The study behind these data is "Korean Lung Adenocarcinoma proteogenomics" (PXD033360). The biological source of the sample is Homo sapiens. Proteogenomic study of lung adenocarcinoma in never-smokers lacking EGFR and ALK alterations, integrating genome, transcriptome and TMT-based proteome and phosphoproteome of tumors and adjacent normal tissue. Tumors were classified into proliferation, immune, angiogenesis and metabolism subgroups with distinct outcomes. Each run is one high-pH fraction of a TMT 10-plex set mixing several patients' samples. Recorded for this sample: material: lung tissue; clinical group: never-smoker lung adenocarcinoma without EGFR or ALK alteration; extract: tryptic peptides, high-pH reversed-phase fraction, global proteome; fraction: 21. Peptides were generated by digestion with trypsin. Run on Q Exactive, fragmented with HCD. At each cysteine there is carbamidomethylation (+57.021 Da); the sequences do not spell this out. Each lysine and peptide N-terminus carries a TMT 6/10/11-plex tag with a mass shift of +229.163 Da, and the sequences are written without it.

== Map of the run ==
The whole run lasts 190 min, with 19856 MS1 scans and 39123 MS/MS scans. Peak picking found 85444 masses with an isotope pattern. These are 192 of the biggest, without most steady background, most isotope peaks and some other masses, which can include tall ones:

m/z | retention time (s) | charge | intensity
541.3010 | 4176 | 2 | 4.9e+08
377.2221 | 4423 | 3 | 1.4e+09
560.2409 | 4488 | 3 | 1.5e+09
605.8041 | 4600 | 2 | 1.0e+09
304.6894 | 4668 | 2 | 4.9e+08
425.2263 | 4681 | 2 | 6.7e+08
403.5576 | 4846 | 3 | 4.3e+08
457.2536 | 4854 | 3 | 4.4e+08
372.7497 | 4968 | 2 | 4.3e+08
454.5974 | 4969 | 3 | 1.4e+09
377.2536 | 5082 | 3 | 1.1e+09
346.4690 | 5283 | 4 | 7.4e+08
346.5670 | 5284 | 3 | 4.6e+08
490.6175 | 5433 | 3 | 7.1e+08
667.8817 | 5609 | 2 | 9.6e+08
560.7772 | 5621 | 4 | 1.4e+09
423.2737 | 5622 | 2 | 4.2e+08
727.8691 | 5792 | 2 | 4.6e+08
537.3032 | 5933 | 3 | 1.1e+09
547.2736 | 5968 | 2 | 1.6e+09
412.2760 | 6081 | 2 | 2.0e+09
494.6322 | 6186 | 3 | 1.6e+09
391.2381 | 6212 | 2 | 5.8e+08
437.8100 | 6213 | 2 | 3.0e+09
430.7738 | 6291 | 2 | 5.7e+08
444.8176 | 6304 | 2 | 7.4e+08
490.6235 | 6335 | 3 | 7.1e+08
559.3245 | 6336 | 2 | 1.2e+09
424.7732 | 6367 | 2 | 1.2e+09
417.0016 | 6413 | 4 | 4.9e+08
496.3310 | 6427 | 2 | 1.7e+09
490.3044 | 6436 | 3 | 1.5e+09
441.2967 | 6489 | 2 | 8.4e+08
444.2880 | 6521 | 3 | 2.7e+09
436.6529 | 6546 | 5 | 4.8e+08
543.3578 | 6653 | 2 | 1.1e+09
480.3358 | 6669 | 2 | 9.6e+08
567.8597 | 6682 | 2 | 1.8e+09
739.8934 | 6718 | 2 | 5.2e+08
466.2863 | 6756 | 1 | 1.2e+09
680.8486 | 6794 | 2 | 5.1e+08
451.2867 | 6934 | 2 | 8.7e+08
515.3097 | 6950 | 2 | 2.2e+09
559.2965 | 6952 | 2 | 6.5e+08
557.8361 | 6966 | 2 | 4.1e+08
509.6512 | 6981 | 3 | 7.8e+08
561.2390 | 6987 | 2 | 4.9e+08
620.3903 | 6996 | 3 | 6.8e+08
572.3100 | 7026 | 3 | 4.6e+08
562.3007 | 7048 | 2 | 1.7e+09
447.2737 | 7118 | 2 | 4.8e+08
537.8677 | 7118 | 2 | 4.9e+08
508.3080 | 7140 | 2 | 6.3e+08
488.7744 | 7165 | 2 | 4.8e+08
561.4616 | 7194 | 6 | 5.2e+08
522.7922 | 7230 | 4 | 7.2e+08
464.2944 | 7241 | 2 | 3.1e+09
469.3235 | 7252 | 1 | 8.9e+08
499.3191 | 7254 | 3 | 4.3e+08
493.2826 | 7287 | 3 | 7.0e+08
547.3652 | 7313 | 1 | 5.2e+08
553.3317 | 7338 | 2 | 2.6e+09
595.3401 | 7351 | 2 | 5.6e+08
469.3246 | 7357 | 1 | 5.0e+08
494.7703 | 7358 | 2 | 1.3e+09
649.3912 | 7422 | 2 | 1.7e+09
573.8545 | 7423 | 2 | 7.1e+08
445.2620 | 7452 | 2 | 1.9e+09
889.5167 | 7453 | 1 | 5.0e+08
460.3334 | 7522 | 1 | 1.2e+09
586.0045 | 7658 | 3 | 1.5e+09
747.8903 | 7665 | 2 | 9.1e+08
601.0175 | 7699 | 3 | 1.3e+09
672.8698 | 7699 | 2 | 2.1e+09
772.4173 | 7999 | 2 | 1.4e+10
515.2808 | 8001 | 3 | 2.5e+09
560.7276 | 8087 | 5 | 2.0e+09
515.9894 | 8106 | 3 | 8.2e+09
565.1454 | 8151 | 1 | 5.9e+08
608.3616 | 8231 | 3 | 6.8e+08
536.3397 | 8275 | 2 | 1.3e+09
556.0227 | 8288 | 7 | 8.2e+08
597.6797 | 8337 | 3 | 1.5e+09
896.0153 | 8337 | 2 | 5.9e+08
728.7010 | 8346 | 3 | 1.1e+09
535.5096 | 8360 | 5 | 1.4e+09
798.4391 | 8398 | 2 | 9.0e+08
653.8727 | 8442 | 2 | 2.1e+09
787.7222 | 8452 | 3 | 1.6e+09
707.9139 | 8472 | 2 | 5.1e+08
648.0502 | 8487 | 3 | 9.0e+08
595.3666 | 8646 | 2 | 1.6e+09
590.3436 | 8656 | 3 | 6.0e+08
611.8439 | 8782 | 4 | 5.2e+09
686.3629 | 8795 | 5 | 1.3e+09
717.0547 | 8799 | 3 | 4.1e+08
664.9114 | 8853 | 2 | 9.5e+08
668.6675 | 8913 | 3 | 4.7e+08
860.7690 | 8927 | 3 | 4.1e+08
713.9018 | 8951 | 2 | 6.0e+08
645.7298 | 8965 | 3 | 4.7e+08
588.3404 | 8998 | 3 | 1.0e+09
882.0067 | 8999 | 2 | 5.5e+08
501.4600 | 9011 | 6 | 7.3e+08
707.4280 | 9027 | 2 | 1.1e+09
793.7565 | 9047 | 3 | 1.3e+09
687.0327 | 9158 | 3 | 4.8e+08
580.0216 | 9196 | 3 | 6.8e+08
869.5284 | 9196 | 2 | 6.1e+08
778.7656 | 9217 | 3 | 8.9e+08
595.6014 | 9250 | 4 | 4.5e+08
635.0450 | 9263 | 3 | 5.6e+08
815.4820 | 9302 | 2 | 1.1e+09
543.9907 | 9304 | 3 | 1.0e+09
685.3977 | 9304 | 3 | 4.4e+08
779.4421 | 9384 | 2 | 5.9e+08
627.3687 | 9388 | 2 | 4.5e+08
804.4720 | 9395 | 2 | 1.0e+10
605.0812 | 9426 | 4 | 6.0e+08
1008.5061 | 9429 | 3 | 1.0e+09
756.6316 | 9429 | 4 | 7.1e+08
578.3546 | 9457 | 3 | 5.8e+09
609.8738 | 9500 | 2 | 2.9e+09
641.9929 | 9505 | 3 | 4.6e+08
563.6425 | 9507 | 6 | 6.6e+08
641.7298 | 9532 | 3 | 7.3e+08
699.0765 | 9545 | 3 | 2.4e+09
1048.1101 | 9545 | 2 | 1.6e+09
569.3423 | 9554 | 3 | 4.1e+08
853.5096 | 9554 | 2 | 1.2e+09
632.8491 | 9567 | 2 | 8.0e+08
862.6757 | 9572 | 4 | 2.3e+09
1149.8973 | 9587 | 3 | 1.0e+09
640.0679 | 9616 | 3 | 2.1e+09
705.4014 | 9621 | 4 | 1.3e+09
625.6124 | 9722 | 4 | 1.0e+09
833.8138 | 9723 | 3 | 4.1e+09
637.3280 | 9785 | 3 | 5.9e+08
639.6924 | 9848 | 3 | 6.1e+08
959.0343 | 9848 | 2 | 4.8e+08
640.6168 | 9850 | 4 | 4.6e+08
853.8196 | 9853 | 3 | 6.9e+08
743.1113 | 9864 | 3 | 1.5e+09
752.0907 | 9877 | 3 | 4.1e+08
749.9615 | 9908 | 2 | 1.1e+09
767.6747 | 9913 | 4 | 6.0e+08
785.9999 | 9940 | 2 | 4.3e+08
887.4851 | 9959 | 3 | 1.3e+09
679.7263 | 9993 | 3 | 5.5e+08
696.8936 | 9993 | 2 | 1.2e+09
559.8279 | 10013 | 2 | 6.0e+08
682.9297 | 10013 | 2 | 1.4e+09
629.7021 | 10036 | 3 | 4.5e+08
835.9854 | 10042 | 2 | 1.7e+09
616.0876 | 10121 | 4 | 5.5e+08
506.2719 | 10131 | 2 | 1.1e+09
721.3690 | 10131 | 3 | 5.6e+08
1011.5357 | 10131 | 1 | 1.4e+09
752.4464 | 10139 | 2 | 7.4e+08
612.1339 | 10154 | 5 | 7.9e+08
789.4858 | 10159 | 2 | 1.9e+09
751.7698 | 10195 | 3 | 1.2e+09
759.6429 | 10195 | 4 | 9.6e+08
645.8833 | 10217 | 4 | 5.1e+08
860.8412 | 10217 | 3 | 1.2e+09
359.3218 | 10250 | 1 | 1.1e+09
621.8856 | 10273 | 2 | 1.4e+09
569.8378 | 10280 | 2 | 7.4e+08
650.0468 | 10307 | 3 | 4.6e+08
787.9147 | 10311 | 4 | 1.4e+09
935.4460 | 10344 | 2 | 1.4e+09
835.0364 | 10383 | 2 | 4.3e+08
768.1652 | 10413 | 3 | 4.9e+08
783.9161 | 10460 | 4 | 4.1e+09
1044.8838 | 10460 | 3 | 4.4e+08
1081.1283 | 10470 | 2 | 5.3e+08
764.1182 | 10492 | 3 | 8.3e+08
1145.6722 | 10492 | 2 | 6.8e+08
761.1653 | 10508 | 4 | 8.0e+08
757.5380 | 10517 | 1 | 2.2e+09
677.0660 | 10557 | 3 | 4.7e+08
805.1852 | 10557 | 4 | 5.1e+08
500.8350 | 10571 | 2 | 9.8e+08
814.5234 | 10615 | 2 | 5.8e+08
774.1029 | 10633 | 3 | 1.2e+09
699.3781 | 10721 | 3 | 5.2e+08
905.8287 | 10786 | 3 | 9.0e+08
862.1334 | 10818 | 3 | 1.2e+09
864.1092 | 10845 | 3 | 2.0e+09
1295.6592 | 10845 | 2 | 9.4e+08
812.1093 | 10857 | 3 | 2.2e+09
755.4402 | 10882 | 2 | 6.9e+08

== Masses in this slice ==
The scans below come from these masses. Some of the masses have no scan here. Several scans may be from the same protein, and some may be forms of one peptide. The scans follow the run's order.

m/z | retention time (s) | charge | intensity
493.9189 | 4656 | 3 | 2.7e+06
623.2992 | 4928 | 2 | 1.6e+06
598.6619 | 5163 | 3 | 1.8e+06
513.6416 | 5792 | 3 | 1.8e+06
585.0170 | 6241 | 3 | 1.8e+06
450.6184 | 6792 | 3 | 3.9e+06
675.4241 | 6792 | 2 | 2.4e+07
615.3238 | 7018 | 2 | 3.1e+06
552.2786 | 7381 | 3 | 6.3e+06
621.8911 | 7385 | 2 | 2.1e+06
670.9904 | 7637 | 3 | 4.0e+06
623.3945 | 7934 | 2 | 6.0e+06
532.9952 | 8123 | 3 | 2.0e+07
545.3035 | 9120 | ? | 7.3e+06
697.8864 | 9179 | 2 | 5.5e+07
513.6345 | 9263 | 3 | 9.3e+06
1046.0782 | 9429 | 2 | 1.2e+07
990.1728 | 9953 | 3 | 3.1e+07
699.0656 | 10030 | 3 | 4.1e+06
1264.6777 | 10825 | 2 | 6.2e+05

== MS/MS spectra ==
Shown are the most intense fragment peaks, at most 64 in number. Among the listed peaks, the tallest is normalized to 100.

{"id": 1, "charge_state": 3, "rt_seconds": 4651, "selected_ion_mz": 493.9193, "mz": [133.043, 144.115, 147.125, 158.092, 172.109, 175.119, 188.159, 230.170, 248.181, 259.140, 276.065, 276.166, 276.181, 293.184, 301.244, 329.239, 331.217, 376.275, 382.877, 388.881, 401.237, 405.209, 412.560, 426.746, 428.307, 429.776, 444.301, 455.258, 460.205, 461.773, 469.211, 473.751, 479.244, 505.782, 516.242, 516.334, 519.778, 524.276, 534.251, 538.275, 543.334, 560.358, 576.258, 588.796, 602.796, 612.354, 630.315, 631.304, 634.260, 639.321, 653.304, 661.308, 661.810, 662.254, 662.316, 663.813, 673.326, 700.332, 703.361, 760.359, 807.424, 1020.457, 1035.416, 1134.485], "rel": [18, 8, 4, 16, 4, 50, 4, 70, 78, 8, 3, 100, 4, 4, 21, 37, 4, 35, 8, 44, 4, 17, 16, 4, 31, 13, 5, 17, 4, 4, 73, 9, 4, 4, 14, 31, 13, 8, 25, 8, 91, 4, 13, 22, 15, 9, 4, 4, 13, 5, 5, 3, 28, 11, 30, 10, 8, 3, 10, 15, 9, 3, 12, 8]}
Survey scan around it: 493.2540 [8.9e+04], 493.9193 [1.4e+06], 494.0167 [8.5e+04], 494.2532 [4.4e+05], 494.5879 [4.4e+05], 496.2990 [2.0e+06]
Putative peptide: VVDCSREETR [0.99]
Protein: High affinity cationic amino acid transporter 1 (SLC7A1, P30825)
Matched peaks:
175.119  y(1)
276.166  y(2)
405.209  y(3)
534.251  y(4)
469.211  y(7)^2
576.258  y(9)^2
329.239  b(1)
428.307  b(2)
543.334  b(3)
703.361  b(4)
473.751  b(6)^2
538.275  b(7)^2
602.796  b(8)^2
158.092  y(1)-NH3
259.140  y(2)-NH3
516.242  y(4)-H2O
673.326  y(5)-NH3
760.359  y(6)-NH3
460.205  y(7)-H2O^2
1035.416  y(8)-NH3
1134.485  y(9)-NH3
301.244  a(1)
276.065  internal DC
133.043  immonium C(cam)
230.170  whole tag

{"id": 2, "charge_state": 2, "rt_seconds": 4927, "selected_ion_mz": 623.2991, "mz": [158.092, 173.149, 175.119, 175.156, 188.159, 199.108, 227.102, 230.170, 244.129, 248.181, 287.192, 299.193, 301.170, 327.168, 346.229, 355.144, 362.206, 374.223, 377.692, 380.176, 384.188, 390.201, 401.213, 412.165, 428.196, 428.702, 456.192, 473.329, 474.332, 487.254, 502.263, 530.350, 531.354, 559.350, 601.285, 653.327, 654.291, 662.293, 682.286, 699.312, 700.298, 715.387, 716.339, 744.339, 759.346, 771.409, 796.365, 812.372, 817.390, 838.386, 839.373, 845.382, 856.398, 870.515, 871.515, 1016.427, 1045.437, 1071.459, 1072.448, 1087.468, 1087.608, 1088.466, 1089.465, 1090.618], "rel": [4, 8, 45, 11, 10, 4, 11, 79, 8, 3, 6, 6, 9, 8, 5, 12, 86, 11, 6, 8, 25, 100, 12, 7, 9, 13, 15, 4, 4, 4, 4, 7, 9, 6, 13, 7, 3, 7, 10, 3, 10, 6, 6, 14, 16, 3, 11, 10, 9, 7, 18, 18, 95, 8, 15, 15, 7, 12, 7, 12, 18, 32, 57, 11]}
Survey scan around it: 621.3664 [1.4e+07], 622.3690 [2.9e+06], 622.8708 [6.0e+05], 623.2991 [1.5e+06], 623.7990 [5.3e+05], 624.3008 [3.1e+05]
Putative peptide: CPPCTPER [0.99]
Protein: Insulin-like growth factor-binding protein 2 (IGFBP2, P18065)
Matched peaks:
175.119  y(1)
401.213  y(3)
502.263  y(4)
662.293  y(5)
759.346  y(6)
380.176  y(6)^2
856.398  y(7)
428.702  y(7)^2
390.201  b(1)
487.254  b(2)
744.339  b(4)
845.382  b(5)
158.092  y(1)-NH3
384.188  y(3)-NH3
838.386  y(7)-H2O
839.373  y(7)-NH3
362.206  a(1)
716.339  a(4)
817.390  a(5)
199.108  internal TP
227.102  internal PE
355.144  internal PPC
456.192  internal PPCT
682.286  internal PPCTPE
230.170  whole tag

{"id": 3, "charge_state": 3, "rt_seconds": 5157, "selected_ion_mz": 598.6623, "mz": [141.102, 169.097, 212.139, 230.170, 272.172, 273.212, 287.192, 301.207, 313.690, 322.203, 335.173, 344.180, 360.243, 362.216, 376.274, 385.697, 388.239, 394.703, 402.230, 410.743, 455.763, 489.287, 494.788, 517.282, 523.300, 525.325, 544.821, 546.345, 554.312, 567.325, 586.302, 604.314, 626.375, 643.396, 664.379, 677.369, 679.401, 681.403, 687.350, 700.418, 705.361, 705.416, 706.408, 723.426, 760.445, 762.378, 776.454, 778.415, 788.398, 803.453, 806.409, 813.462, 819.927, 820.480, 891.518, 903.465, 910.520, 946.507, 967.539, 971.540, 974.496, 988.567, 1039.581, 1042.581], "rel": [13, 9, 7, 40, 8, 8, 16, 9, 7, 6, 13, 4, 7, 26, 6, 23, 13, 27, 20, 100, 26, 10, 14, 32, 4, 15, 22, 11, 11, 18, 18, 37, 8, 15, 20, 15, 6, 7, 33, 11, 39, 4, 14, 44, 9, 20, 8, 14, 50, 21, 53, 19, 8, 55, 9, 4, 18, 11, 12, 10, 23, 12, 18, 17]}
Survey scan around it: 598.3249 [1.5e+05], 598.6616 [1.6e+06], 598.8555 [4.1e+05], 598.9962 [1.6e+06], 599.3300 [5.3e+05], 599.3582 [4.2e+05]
Putative peptide: ASESTTPAPPTPRPR [0.99]
Protein: MICAL-like protein 1 (MICALL1, Q8N3F8)
Matched peaks:
272.172  y(2)
525.325  y(4)
626.375  y(5)
313.690  y(5)^2
723.426  y(6)
362.216  y(6)^2
820.480  y(7)
410.743  y(7)^2
891.518  y(8)
988.567  y(9)
494.788  y(9)^2
301.207  b(1)
388.239  b(2)
517.282  b(3)
604.314  b(4)
705.361  b(5)
806.409  b(6)
903.465  b(7)
974.496  b(8)
705.416  y(6)-H2O
803.453  y(7)-NH3
402.230  y(7)-NH3^2
971.540  y(9)-NH3
586.302  b(4)-H2O
687.350  b(5)-H2O
788.398  b(6)-H2O
273.212  a(1)
360.243  a(2)
489.287  a(3)
677.369  a(5)
778.415  a(6)
946.507  a(8)
141.102  internal PA-CO
169.097  internal PA
230.170  whole tag

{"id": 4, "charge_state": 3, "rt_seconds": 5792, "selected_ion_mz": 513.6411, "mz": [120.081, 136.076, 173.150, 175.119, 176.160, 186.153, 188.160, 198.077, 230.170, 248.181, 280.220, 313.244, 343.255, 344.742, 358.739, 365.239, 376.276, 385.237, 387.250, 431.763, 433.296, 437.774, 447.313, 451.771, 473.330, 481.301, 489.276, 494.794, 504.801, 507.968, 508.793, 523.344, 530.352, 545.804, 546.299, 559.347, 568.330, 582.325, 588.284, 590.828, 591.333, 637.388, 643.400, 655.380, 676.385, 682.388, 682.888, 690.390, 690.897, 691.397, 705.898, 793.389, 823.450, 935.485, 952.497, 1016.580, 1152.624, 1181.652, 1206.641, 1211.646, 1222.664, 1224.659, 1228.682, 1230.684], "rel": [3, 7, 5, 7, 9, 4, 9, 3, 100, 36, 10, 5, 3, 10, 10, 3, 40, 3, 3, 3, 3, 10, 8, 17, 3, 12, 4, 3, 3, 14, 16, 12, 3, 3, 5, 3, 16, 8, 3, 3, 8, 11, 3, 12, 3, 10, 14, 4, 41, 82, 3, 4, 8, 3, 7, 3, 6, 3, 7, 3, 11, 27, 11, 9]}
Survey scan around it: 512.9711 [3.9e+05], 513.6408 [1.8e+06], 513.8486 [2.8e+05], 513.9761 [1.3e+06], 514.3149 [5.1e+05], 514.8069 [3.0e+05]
Putative peptide: KEGENFK [0.99]
Protein: Tetratricopeptide repeat protein 9A (TTC9, Q92623)
Matched peaks:
376.276  y(1)
523.344  y(2)
637.388  y(3)
823.450  y(5)
952.497  y(6)
358.739  b(2)^2
387.250  b(3)^2
451.771  b(4)^2
1016.580  b(5)
508.793  b(5)^2
582.325  b(6)^2
507.968  precursor-NH3^3
120.081  immonium F
230.170  whole tag

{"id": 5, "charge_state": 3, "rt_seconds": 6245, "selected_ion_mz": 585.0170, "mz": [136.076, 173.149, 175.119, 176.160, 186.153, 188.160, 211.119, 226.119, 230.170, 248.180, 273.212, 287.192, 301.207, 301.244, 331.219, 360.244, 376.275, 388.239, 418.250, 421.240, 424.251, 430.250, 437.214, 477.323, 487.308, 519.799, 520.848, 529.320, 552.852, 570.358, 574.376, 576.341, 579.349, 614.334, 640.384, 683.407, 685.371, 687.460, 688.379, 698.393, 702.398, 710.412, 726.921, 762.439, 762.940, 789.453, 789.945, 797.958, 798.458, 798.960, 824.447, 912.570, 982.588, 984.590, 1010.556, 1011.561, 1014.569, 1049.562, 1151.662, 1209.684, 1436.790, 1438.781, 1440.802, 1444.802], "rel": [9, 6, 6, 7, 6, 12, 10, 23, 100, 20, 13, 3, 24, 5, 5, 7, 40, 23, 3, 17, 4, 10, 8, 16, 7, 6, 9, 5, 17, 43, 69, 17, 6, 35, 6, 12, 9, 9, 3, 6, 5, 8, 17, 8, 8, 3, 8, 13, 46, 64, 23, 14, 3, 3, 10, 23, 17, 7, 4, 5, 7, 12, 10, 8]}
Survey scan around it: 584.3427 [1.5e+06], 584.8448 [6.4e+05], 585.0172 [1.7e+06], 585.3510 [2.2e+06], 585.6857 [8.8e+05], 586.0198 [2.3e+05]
Putative peptide: ASPEARPQIPTK [0.99]
Protein: MICAL-like protein 1 (MICALL1, Q8N3F8)
Matched peaks:
376.275  y(1)
477.323  y(2)
574.376  y(3)
687.460  y(4)
912.570  y(6)
570.358  y(8)^2
683.407  y(10)^2
726.921  y(11)^2
301.207  b(1)
388.239  b(2)
614.334  b(4)
685.371  b(5)
421.240  b(6)^2
824.447  b(6)-NH3
1049.562  b(8)-NH3
273.212  a(1)
360.244  a(2)
230.170  whole tag

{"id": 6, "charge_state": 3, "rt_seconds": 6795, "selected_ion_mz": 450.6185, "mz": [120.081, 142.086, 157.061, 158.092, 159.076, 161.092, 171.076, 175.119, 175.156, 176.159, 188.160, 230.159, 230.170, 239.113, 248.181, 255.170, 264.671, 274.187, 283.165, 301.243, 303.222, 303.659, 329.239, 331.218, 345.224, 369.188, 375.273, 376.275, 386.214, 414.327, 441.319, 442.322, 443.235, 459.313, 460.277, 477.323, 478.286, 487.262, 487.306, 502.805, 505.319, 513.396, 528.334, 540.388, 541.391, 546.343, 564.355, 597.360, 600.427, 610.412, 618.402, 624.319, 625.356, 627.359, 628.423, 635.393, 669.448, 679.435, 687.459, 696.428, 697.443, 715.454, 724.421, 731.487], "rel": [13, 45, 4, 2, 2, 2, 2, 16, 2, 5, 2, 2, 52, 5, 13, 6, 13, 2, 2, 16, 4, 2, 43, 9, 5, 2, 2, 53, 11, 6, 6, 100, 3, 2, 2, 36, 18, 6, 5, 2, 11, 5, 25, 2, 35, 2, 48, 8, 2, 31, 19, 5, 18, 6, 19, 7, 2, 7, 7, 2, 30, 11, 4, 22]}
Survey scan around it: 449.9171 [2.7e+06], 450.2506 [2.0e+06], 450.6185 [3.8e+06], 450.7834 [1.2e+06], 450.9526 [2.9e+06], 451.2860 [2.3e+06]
Putative peptide: VISVSTGTK [0.90] / VIVSSTGTK [0.05]
Protein: Double-stranded RNA-specific editase 1 (ADARB1, P78563)
Matched peaks for the leading candidate:
376.275  y(1)
477.323  y(2)
635.393  y(4)
329.239  b(1)
442.322  b(2)
628.423  b(4)
715.454  b(5)
459.313  y(2)-H2O
230.159  y(2)-H2O^2
610.412  b(4)-H2O
697.443  b(5)-H2O
301.243  a(1)
414.327  a(2)
600.427  a(4)
687.459  a(5)
159.076  internal TG
230.170  whole tag
Likely interfering peptide: TFFVHTPNR, 3+, precursor 449.92. Ions: y(1) 175.119, y(3) 386.214, b(2) 478.286, y(4) 487.262, y(5) 624.319, b(3) 625.356, b(4) 724.421

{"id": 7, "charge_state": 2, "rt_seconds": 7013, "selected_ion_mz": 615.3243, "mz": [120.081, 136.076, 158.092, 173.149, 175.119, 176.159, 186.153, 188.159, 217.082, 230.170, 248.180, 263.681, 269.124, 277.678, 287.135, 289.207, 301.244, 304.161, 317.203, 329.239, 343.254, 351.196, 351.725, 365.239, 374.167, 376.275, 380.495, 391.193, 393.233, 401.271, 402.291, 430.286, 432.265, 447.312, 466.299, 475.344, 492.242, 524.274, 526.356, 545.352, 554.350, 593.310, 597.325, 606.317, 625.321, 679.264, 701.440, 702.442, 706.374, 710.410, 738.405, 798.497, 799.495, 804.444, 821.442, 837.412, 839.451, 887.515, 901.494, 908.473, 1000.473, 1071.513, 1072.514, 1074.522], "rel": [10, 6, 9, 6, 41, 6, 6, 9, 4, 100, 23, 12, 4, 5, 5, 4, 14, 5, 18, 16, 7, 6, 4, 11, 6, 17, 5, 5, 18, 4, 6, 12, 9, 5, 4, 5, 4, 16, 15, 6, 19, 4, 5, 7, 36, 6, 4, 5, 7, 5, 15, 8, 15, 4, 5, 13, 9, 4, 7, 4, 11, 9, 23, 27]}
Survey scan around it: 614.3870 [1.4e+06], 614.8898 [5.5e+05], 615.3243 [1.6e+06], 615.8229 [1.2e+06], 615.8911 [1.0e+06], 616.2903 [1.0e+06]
Putative peptide: YMTITSER [0.99]
Protein: EGF-containing fibulin-like extracellular matrix protein 2 (EFEMP2, O95967)
Matched peaks:
175.119  y(1)
304.161  y(2)
391.193  y(3)
492.242  y(4)
706.374  y(6)
837.412  y(7)
393.233  b(1)
524.274  b(2)
625.321  b(3)
738.405  b(4)
839.451  b(5)
158.092  y(1)-NH3
287.135  y(2)-NH3
374.167  y(3)-NH3
821.442  b(5)-H2O
908.473  b(6)-H2O
365.239  a(1)
597.325  a(3)
710.410  a(4)
606.317  precursor-H2O^2
136.076  immonium Y
230.170  whole tag

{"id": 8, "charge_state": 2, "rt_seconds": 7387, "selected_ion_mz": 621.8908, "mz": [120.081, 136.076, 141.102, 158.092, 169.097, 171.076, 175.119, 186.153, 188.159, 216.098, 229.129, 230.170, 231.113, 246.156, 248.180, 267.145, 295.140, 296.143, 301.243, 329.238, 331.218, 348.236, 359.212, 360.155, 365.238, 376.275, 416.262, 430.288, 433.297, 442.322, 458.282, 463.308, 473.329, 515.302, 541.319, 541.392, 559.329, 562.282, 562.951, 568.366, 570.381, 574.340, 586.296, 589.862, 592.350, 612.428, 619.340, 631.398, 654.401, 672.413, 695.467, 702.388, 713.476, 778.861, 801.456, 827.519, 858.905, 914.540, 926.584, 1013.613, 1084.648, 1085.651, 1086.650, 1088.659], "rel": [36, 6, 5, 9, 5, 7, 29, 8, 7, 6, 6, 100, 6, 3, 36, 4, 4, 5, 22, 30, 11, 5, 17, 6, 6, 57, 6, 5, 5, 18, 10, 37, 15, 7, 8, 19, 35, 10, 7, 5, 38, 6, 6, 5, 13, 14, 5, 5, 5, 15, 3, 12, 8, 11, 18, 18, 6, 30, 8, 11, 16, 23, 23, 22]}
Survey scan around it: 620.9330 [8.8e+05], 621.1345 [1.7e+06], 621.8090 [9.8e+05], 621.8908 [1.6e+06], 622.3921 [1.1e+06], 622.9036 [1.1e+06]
Putative peptide: VLVATNVAAR [0.99]
Protein: Nucleolar RNA helicase 2 (DDX21, Q9NR30) (or a close relative)
Matched peaks:
175.119  y(1)
246.156  y(2)
416.262  y(4)
702.388  y(7)
801.456  y(8)
914.540  y(9)
329.238  b(1)
442.322  b(2)
541.392  b(3)
612.428  b(4)
713.476  b(5)
827.519  b(6)
926.584  b(7)
158.092  y(1)-NH3
229.129  y(2)-NH3
695.467  b(5)-H2O
301.243  a(1)
230.170  whole tag

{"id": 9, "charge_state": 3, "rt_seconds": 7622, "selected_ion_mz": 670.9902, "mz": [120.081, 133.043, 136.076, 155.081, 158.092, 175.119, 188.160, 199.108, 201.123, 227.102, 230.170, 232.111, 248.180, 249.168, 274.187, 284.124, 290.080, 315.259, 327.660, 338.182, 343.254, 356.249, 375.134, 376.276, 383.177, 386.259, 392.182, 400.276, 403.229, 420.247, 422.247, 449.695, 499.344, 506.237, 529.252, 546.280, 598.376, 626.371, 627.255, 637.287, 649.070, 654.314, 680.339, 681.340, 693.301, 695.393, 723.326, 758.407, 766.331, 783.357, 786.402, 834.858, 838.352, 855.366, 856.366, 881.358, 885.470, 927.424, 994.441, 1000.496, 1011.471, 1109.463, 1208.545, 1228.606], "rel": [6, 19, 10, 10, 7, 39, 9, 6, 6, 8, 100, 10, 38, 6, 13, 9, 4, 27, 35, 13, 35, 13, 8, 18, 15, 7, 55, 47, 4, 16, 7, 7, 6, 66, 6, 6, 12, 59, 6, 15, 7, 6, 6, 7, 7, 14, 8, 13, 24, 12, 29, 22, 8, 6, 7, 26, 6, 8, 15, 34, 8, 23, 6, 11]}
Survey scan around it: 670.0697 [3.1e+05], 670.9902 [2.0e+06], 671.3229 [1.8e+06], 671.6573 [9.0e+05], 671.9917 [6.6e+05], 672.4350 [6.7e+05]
Putative peptide: IGPECVDIDECRYR [0.99]
Protein: EGF-containing fibulin-like extracellular matrix protein 2 (EFEMP2, O95967)
Matched peaks:
175.119  y(1)
338.182  y(2)
654.314  y(4)
327.660  y(4)^2
783.357  y(5)
392.182  y(5)^2
449.695  y(6)^2
1011.471  y(7)
506.237  y(7)^2
693.301  y(10)^2
834.858  y(13)^2
343.254  b(1)
400.276  b(2)
626.371  b(4)
786.402  b(5)
885.470  b(6)
1000.496  b(7)
1228.606  b(9)
158.092  y(1)-NH3
637.287  y(4)-NH3
766.331  y(5)-NH3
383.177  y(5)-H2O^2
881.358  y(6)-NH3
994.441  y(7)-NH3
1109.463  y(8)-NH3
1208.545  y(9)-NH3
315.259  a(1)
598.376  a(4)
758.407  a(5)
155.081  internal GP
199.108  internal PE-CO
227.102  internal PE
284.124  internal GPE
290.080  internal EC
375.134  internal CVD
133.043  immonium C(cam)
136.076  immonium Y
230.170  whole tag

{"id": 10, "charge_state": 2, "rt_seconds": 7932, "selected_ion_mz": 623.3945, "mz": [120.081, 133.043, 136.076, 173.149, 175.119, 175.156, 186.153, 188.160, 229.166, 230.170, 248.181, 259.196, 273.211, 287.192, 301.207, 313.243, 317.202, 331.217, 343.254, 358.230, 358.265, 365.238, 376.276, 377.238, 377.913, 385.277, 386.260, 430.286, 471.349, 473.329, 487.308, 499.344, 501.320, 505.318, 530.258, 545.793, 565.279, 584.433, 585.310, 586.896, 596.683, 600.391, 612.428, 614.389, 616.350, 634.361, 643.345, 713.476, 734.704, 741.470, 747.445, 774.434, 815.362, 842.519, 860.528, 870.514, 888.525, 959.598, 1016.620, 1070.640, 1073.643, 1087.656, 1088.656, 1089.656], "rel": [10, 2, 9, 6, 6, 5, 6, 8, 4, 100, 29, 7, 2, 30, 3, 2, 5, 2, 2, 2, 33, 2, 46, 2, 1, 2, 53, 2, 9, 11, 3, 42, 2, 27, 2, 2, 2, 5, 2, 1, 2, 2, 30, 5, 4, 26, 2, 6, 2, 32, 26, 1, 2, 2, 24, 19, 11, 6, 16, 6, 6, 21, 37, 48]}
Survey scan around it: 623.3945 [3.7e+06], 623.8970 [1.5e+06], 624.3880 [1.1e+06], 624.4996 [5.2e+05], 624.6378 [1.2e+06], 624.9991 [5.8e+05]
Putative peptide: GVLLEEK [0.99]
Protein: MICAL-like protein 1 (MICALL1, Q8N3F8)
Matched peaks:
376.276  y(1)
505.318  y(2)
634.361  y(3)
747.445  y(4)
860.528  y(5)
959.598  y(6)
287.192  b(1)
386.260  b(2)
499.344  b(3)
612.428  b(4)
741.470  b(5)
870.514  b(6)
487.308  y(2)-H2O
616.350  y(3)-H2O
842.519  y(5)-H2O
259.196  a(1)
358.265  a(2)
471.349  a(3)
584.433  a(4)
713.476  a(5)
614.389  precursor-H2O^2
230.170  whole tag

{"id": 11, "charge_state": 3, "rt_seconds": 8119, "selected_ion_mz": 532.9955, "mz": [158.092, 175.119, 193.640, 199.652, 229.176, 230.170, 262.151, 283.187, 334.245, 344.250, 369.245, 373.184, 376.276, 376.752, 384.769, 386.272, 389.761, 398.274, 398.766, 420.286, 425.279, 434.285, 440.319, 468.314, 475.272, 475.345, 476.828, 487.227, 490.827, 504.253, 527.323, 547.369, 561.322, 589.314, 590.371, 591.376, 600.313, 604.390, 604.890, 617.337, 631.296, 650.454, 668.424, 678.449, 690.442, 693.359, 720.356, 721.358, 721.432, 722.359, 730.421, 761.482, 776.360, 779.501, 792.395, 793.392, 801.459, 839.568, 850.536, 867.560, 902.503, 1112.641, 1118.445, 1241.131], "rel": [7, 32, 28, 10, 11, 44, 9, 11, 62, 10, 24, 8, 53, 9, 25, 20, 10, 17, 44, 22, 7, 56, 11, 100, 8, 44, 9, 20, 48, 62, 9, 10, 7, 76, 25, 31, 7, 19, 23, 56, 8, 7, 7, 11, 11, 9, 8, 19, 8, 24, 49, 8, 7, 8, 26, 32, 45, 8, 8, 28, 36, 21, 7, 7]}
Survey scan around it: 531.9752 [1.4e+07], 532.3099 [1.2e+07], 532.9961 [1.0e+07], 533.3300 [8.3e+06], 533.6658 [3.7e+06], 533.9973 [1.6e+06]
Putative peptide: RVPLTALLNQSR [0.99]
Protein: TRIO and F-actin-binding protein (TRIOBP, Q9H2D6)
Matched peaks:
175.119  y(1)
262.151  y(2)
504.253  y(4)
617.337  y(5)
730.421  y(6)
801.459  y(7)
902.503  y(8)
1112.641  y(10)
386.272  b(1)
193.640  b(1)^2
398.766  b(5)^2
867.560  b(6)
434.285  b(6)^2
490.827  b(7)^2
547.369  b(8)^2
604.390  b(9)^2
668.424  b(10)^2
158.092  y(1)-NH3
373.184  y(3)-NH3
487.227  y(4)-NH3
600.313  y(5)-NH3
468.314  b(2)-NH3
283.187  b(3)-NH3^2
678.449  b(4)-NH3
779.501  b(5)-NH3
389.761  b(5)-H2O^2
850.536  b(6)-NH3
425.279  b(6)-H2O^2
839.568  a(6)
527.323  precursor-NH3^3
230.170  whole tag
604.890  b(9)^2+i
Likely interfering peptide: SASNMAIVDVK, 3+, precursor 531.64. Ions: y(1) 376.276, b(3) 475.272, y(2) 475.345, b(4) 589.314, y(3) 590.371, b(5) 720.356

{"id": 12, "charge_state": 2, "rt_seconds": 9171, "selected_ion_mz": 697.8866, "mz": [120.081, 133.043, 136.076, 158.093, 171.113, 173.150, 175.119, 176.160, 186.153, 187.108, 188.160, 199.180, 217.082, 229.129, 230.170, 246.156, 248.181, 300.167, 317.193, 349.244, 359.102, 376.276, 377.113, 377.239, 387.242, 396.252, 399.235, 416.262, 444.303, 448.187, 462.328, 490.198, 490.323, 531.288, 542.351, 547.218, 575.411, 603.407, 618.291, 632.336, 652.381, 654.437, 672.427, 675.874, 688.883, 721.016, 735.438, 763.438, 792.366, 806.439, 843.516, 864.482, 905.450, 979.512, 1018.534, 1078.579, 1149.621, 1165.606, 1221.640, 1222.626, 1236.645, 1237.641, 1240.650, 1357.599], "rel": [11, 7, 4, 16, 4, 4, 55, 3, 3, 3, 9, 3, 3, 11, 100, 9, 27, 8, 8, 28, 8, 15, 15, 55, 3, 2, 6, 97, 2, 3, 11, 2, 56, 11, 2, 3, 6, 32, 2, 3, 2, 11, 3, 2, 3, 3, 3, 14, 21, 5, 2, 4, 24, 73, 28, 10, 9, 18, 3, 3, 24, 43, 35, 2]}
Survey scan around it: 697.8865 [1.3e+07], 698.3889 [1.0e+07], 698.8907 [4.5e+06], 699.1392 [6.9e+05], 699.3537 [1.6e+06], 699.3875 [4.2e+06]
Putative peptide: FLICTDVAAR [0.99]
Protein: ATP-dependent RNA helicase DDX1 (DDX1, Q92499)
Matched peaks:
175.119  y(1)
246.156  y(2)
317.193  y(3)
416.262  y(4)
531.288  y(5)
632.336  y(6)
792.366  y(7)
905.450  y(8)
1018.534  y(9)
377.239  b(1)
490.323  b(2)
603.407  b(3)
763.438  b(4)
864.482  b(5)
979.512  b(6)
1078.579  b(7)
1149.621  b(8)
158.093  y(1)-NH3
229.129  y(2)-NH3
300.167  y(3)-NH3
399.235  y(4)-NH3
349.244  a(1)
462.328  a(2)
575.411  a(3)
735.438  a(4)
688.883  precursor-H2O^2
171.113  internal VA
217.082  internal TD
359.102  internal CTD-H2O
377.113  internal CTD
490.198  internal ICTD
120.081  immonium F
133.043  immonium C(cam)
230.170  whole tag

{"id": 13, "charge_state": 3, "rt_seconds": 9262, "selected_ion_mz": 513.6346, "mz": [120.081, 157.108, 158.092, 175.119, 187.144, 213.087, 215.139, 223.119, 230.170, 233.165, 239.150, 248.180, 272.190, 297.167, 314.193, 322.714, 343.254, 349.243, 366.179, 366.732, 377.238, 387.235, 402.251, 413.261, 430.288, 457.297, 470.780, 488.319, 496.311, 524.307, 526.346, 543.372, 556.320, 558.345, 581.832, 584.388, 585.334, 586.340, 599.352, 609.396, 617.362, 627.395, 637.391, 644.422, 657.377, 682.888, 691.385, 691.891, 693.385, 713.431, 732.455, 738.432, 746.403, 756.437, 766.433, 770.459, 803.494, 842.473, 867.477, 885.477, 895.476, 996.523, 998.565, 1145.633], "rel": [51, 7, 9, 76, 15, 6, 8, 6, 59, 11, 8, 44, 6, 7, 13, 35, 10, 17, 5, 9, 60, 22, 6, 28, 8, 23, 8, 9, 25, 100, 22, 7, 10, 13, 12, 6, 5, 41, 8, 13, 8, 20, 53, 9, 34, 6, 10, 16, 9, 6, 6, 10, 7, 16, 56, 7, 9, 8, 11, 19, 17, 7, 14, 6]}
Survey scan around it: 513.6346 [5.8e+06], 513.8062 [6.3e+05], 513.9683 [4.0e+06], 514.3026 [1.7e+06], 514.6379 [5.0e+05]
Putative peptide: FFLEETLVRR [0.99]
Protein: Opioid growth factor receptor (OGFR, Q9NZT2)
Matched peaks:
175.119  y(1)
430.288  y(3)
543.372  y(4)
272.190  y(4)^2
644.422  y(5)
322.714  y(5)^2
387.235  y(6)^2
581.832  y(9)^2
377.238  b(1)
524.307  b(2)
637.391  b(3)
766.433  b(4)
895.476  b(5)
996.523  b(6)
682.888  b(9)^2
157.108  y(1)-H2O
158.092  y(1)-NH3
314.193  y(2)-NH3
413.261  y(3)-NH3
526.346  y(4)-NH3
627.395  y(5)-NH3
756.437  y(6)-NH3
885.477  y(7)-NH3
998.565  y(8)-NH3
1145.633  y(9)-NH3
349.243  a(1)
496.311  a(2)
609.396  a(3)
867.477  a(5)
187.144  internal TL-CO
215.139  internal TL
120.081  immonium F
230.170  whole tag

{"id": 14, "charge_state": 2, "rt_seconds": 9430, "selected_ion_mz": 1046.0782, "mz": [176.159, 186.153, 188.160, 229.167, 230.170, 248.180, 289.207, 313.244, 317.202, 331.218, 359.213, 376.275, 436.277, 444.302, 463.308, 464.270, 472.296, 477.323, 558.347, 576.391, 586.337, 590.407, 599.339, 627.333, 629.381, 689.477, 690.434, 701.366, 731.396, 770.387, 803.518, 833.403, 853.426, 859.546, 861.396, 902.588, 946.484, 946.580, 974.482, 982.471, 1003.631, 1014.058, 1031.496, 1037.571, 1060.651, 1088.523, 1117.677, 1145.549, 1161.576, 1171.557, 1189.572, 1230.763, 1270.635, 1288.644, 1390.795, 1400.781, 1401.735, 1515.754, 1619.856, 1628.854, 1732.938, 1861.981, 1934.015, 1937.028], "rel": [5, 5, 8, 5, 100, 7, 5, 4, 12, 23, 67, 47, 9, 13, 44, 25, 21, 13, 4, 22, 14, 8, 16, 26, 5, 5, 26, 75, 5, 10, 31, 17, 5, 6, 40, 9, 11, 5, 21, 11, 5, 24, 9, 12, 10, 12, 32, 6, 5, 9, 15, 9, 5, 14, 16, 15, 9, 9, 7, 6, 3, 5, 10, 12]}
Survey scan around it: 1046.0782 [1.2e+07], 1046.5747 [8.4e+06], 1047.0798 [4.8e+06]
Putative peptide: EINDCIGGTVLNISK [0.99]
Protein: Ribosomal L1 domain-containing protein 1 (RSL1D1, O76021)
Matched peaks:
376.275  y(1)
463.308  y(2)
576.391  y(3)
690.434  y(4)
803.518  y(5)
902.588  y(6)
1003.631  y(7)
1060.651  y(8)
1117.677  y(9)
1230.763  y(10)
1390.795  y(11)
1619.856  y(13)
1732.938  y(14)
359.213  b(1)
472.296  b(2)
586.337  b(3)
701.366  b(4)
861.396  b(5)
974.482  b(6)
1031.496  b(7)
1088.523  b(8)
1189.572  b(9)
1288.644  b(10)
1401.735  b(11)
1515.754  b(12)
1628.854  b(13)
1171.557  b(9)-H2O
1270.635  b(10)-H2O
331.218  a(1)
444.302  a(2)
558.347  a(3)
833.403  a(5)
946.484  a(6)
1161.576  a(9)
1037.571  precursor-NH3^2
230.170  whole tag
Likely interfering peptide: SFYPEEVSSM[Oxidation]VLTK, 2+, precursor 1046.05. Ions: b(2) 464.270, y(2) 477.323, y(3) 590.407, b(3) 627.333, y(4) 689.477, b(5) 853.426, b(6) 982.471

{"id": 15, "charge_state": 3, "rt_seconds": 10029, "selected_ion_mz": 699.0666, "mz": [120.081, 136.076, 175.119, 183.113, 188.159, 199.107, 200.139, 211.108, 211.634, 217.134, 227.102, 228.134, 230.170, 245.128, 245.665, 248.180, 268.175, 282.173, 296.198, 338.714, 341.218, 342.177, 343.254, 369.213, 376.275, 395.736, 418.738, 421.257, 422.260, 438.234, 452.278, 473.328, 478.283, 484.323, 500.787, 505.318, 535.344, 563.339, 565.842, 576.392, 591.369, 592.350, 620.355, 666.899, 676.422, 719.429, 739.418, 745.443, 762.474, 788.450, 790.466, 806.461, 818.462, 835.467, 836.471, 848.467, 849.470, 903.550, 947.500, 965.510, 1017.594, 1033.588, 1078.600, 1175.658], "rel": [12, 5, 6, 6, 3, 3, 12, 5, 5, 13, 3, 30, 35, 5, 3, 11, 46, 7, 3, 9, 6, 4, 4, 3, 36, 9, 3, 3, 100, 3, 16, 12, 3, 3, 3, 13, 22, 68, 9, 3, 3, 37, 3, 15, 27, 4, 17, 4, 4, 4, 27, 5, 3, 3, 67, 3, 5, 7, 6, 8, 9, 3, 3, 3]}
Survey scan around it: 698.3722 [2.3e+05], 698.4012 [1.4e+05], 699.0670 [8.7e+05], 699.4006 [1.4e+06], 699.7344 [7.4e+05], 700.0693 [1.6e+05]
Putative peptide: no confident match

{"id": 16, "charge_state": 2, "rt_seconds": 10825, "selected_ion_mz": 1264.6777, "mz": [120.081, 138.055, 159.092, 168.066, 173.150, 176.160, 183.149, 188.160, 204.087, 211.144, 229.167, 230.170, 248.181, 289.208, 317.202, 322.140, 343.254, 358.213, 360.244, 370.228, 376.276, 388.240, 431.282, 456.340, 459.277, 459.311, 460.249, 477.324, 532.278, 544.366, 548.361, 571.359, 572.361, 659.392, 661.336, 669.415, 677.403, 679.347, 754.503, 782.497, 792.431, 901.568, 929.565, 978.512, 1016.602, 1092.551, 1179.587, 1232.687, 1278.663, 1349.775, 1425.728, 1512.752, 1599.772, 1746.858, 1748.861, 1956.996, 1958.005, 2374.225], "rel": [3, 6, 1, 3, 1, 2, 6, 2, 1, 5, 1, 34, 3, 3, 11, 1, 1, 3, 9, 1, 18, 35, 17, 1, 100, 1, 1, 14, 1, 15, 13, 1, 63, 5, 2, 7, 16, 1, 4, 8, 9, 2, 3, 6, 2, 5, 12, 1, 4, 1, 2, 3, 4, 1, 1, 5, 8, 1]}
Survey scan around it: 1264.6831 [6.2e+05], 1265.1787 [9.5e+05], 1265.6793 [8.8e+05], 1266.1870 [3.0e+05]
Putative peptide: SAALPIFSSFVSNWDEATK [0.99]
Protein: Ribosomal L1 domain-containing protein 1 (RSL1D1, O76021)
Matched peaks:
376.276  y(1)
477.324  y(2)
548.361  y(3)
677.403  y(4)
792.431  y(5)
978.512  y(6)
1092.551  y(7)
1179.587  y(8)
1278.663  y(9)
1425.728  y(10)
1512.752  y(11)
1599.772  y(12)
1746.858  y(13)
1956.996  y(15)
317.202  b(1)
388.240  b(2)
459.277  b(3)
572.361  b(4)
669.415  b(5)
782.497  b(6)
929.565  b(7)
1016.602  b(8)
1349.775  b(11)
459.311  y(2)-H2O
659.392  y(4)-H2O
370.228  b(2)-H2O
1232.687  b(10)-H2O
289.208  a(1)
360.244  a(2)
431.282  a(3)
544.366  a(4)
754.503  a(6)
901.568  a(7)
183.149  internal LP-CO
211.144  internal LP
322.140  internal FSS
358.213  internal PIF
532.278  internal PIFSS
679.347  internal PIFSSF
120.081  immonium F
159.092  immonium W
230.170  whole tag
1958.005  y(15)+i

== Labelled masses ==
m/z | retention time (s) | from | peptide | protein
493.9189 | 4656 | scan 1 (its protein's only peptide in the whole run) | VVDCSREETR | SLC7A1 (rests on one peptide)
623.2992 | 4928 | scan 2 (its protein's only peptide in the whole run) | CPPCTPER | IGFBP2 (rests on one peptide)
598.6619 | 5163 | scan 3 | ASESTTPAPPTPRPR | MICALL1
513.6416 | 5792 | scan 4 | KEGENFK | TTC9
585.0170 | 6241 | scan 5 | ASPEARPQIPTK | MICALL1
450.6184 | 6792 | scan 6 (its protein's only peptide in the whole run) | VISVSTGTK | ADARB1 (rests on one peptide)
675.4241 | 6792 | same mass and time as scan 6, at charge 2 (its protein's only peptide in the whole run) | VISVSTGTK | ADARB1 (rests on one peptide)
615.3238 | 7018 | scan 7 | YMTITSER | EFEMP2
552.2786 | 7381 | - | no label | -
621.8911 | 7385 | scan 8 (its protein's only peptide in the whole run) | VLVATNVAAR | DDX21 (or a close relative) (rests on one peptide)
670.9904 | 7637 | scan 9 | IGPECVDIDECRYR | EFEMP2
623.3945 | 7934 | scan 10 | GVLLEEK | MICALL1
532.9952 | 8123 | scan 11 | RVPLTALLNQSR | TRIOBP
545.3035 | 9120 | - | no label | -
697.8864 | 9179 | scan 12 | FLICTDVAAR | DDX1
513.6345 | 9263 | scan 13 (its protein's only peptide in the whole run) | FFLEETLVRR | OGFR (rests on one peptide)
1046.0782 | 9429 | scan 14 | EINDCIGGTVLNISK | RSL1D1
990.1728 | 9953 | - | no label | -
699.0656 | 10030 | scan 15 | no label | -
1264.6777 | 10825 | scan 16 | SAALPIFSSFVSNWDEATK | RSL1D1

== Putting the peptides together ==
- Scans 3, 5 and 10: 3 peptides of MICAL-like protein 1 (MICALL1, Q8N3F8). These scans cover residues 272-283, 308-322 and 702-708 of its 863 residues.
- Scans 7 and 9: 2 peptides of EGF-containing fibulin-like extracellular matrix protein 2 (EFEMP2, O95967). These scans cover residues 158-171 and 347-354 of its 443 residues.
- Scans 14 and 16: 2 peptides of Ribosomal L1 domain-containing protein 1 (RSL1D1, O76021). These scans cover residues 193-207 and 258-276 of its 490 residues.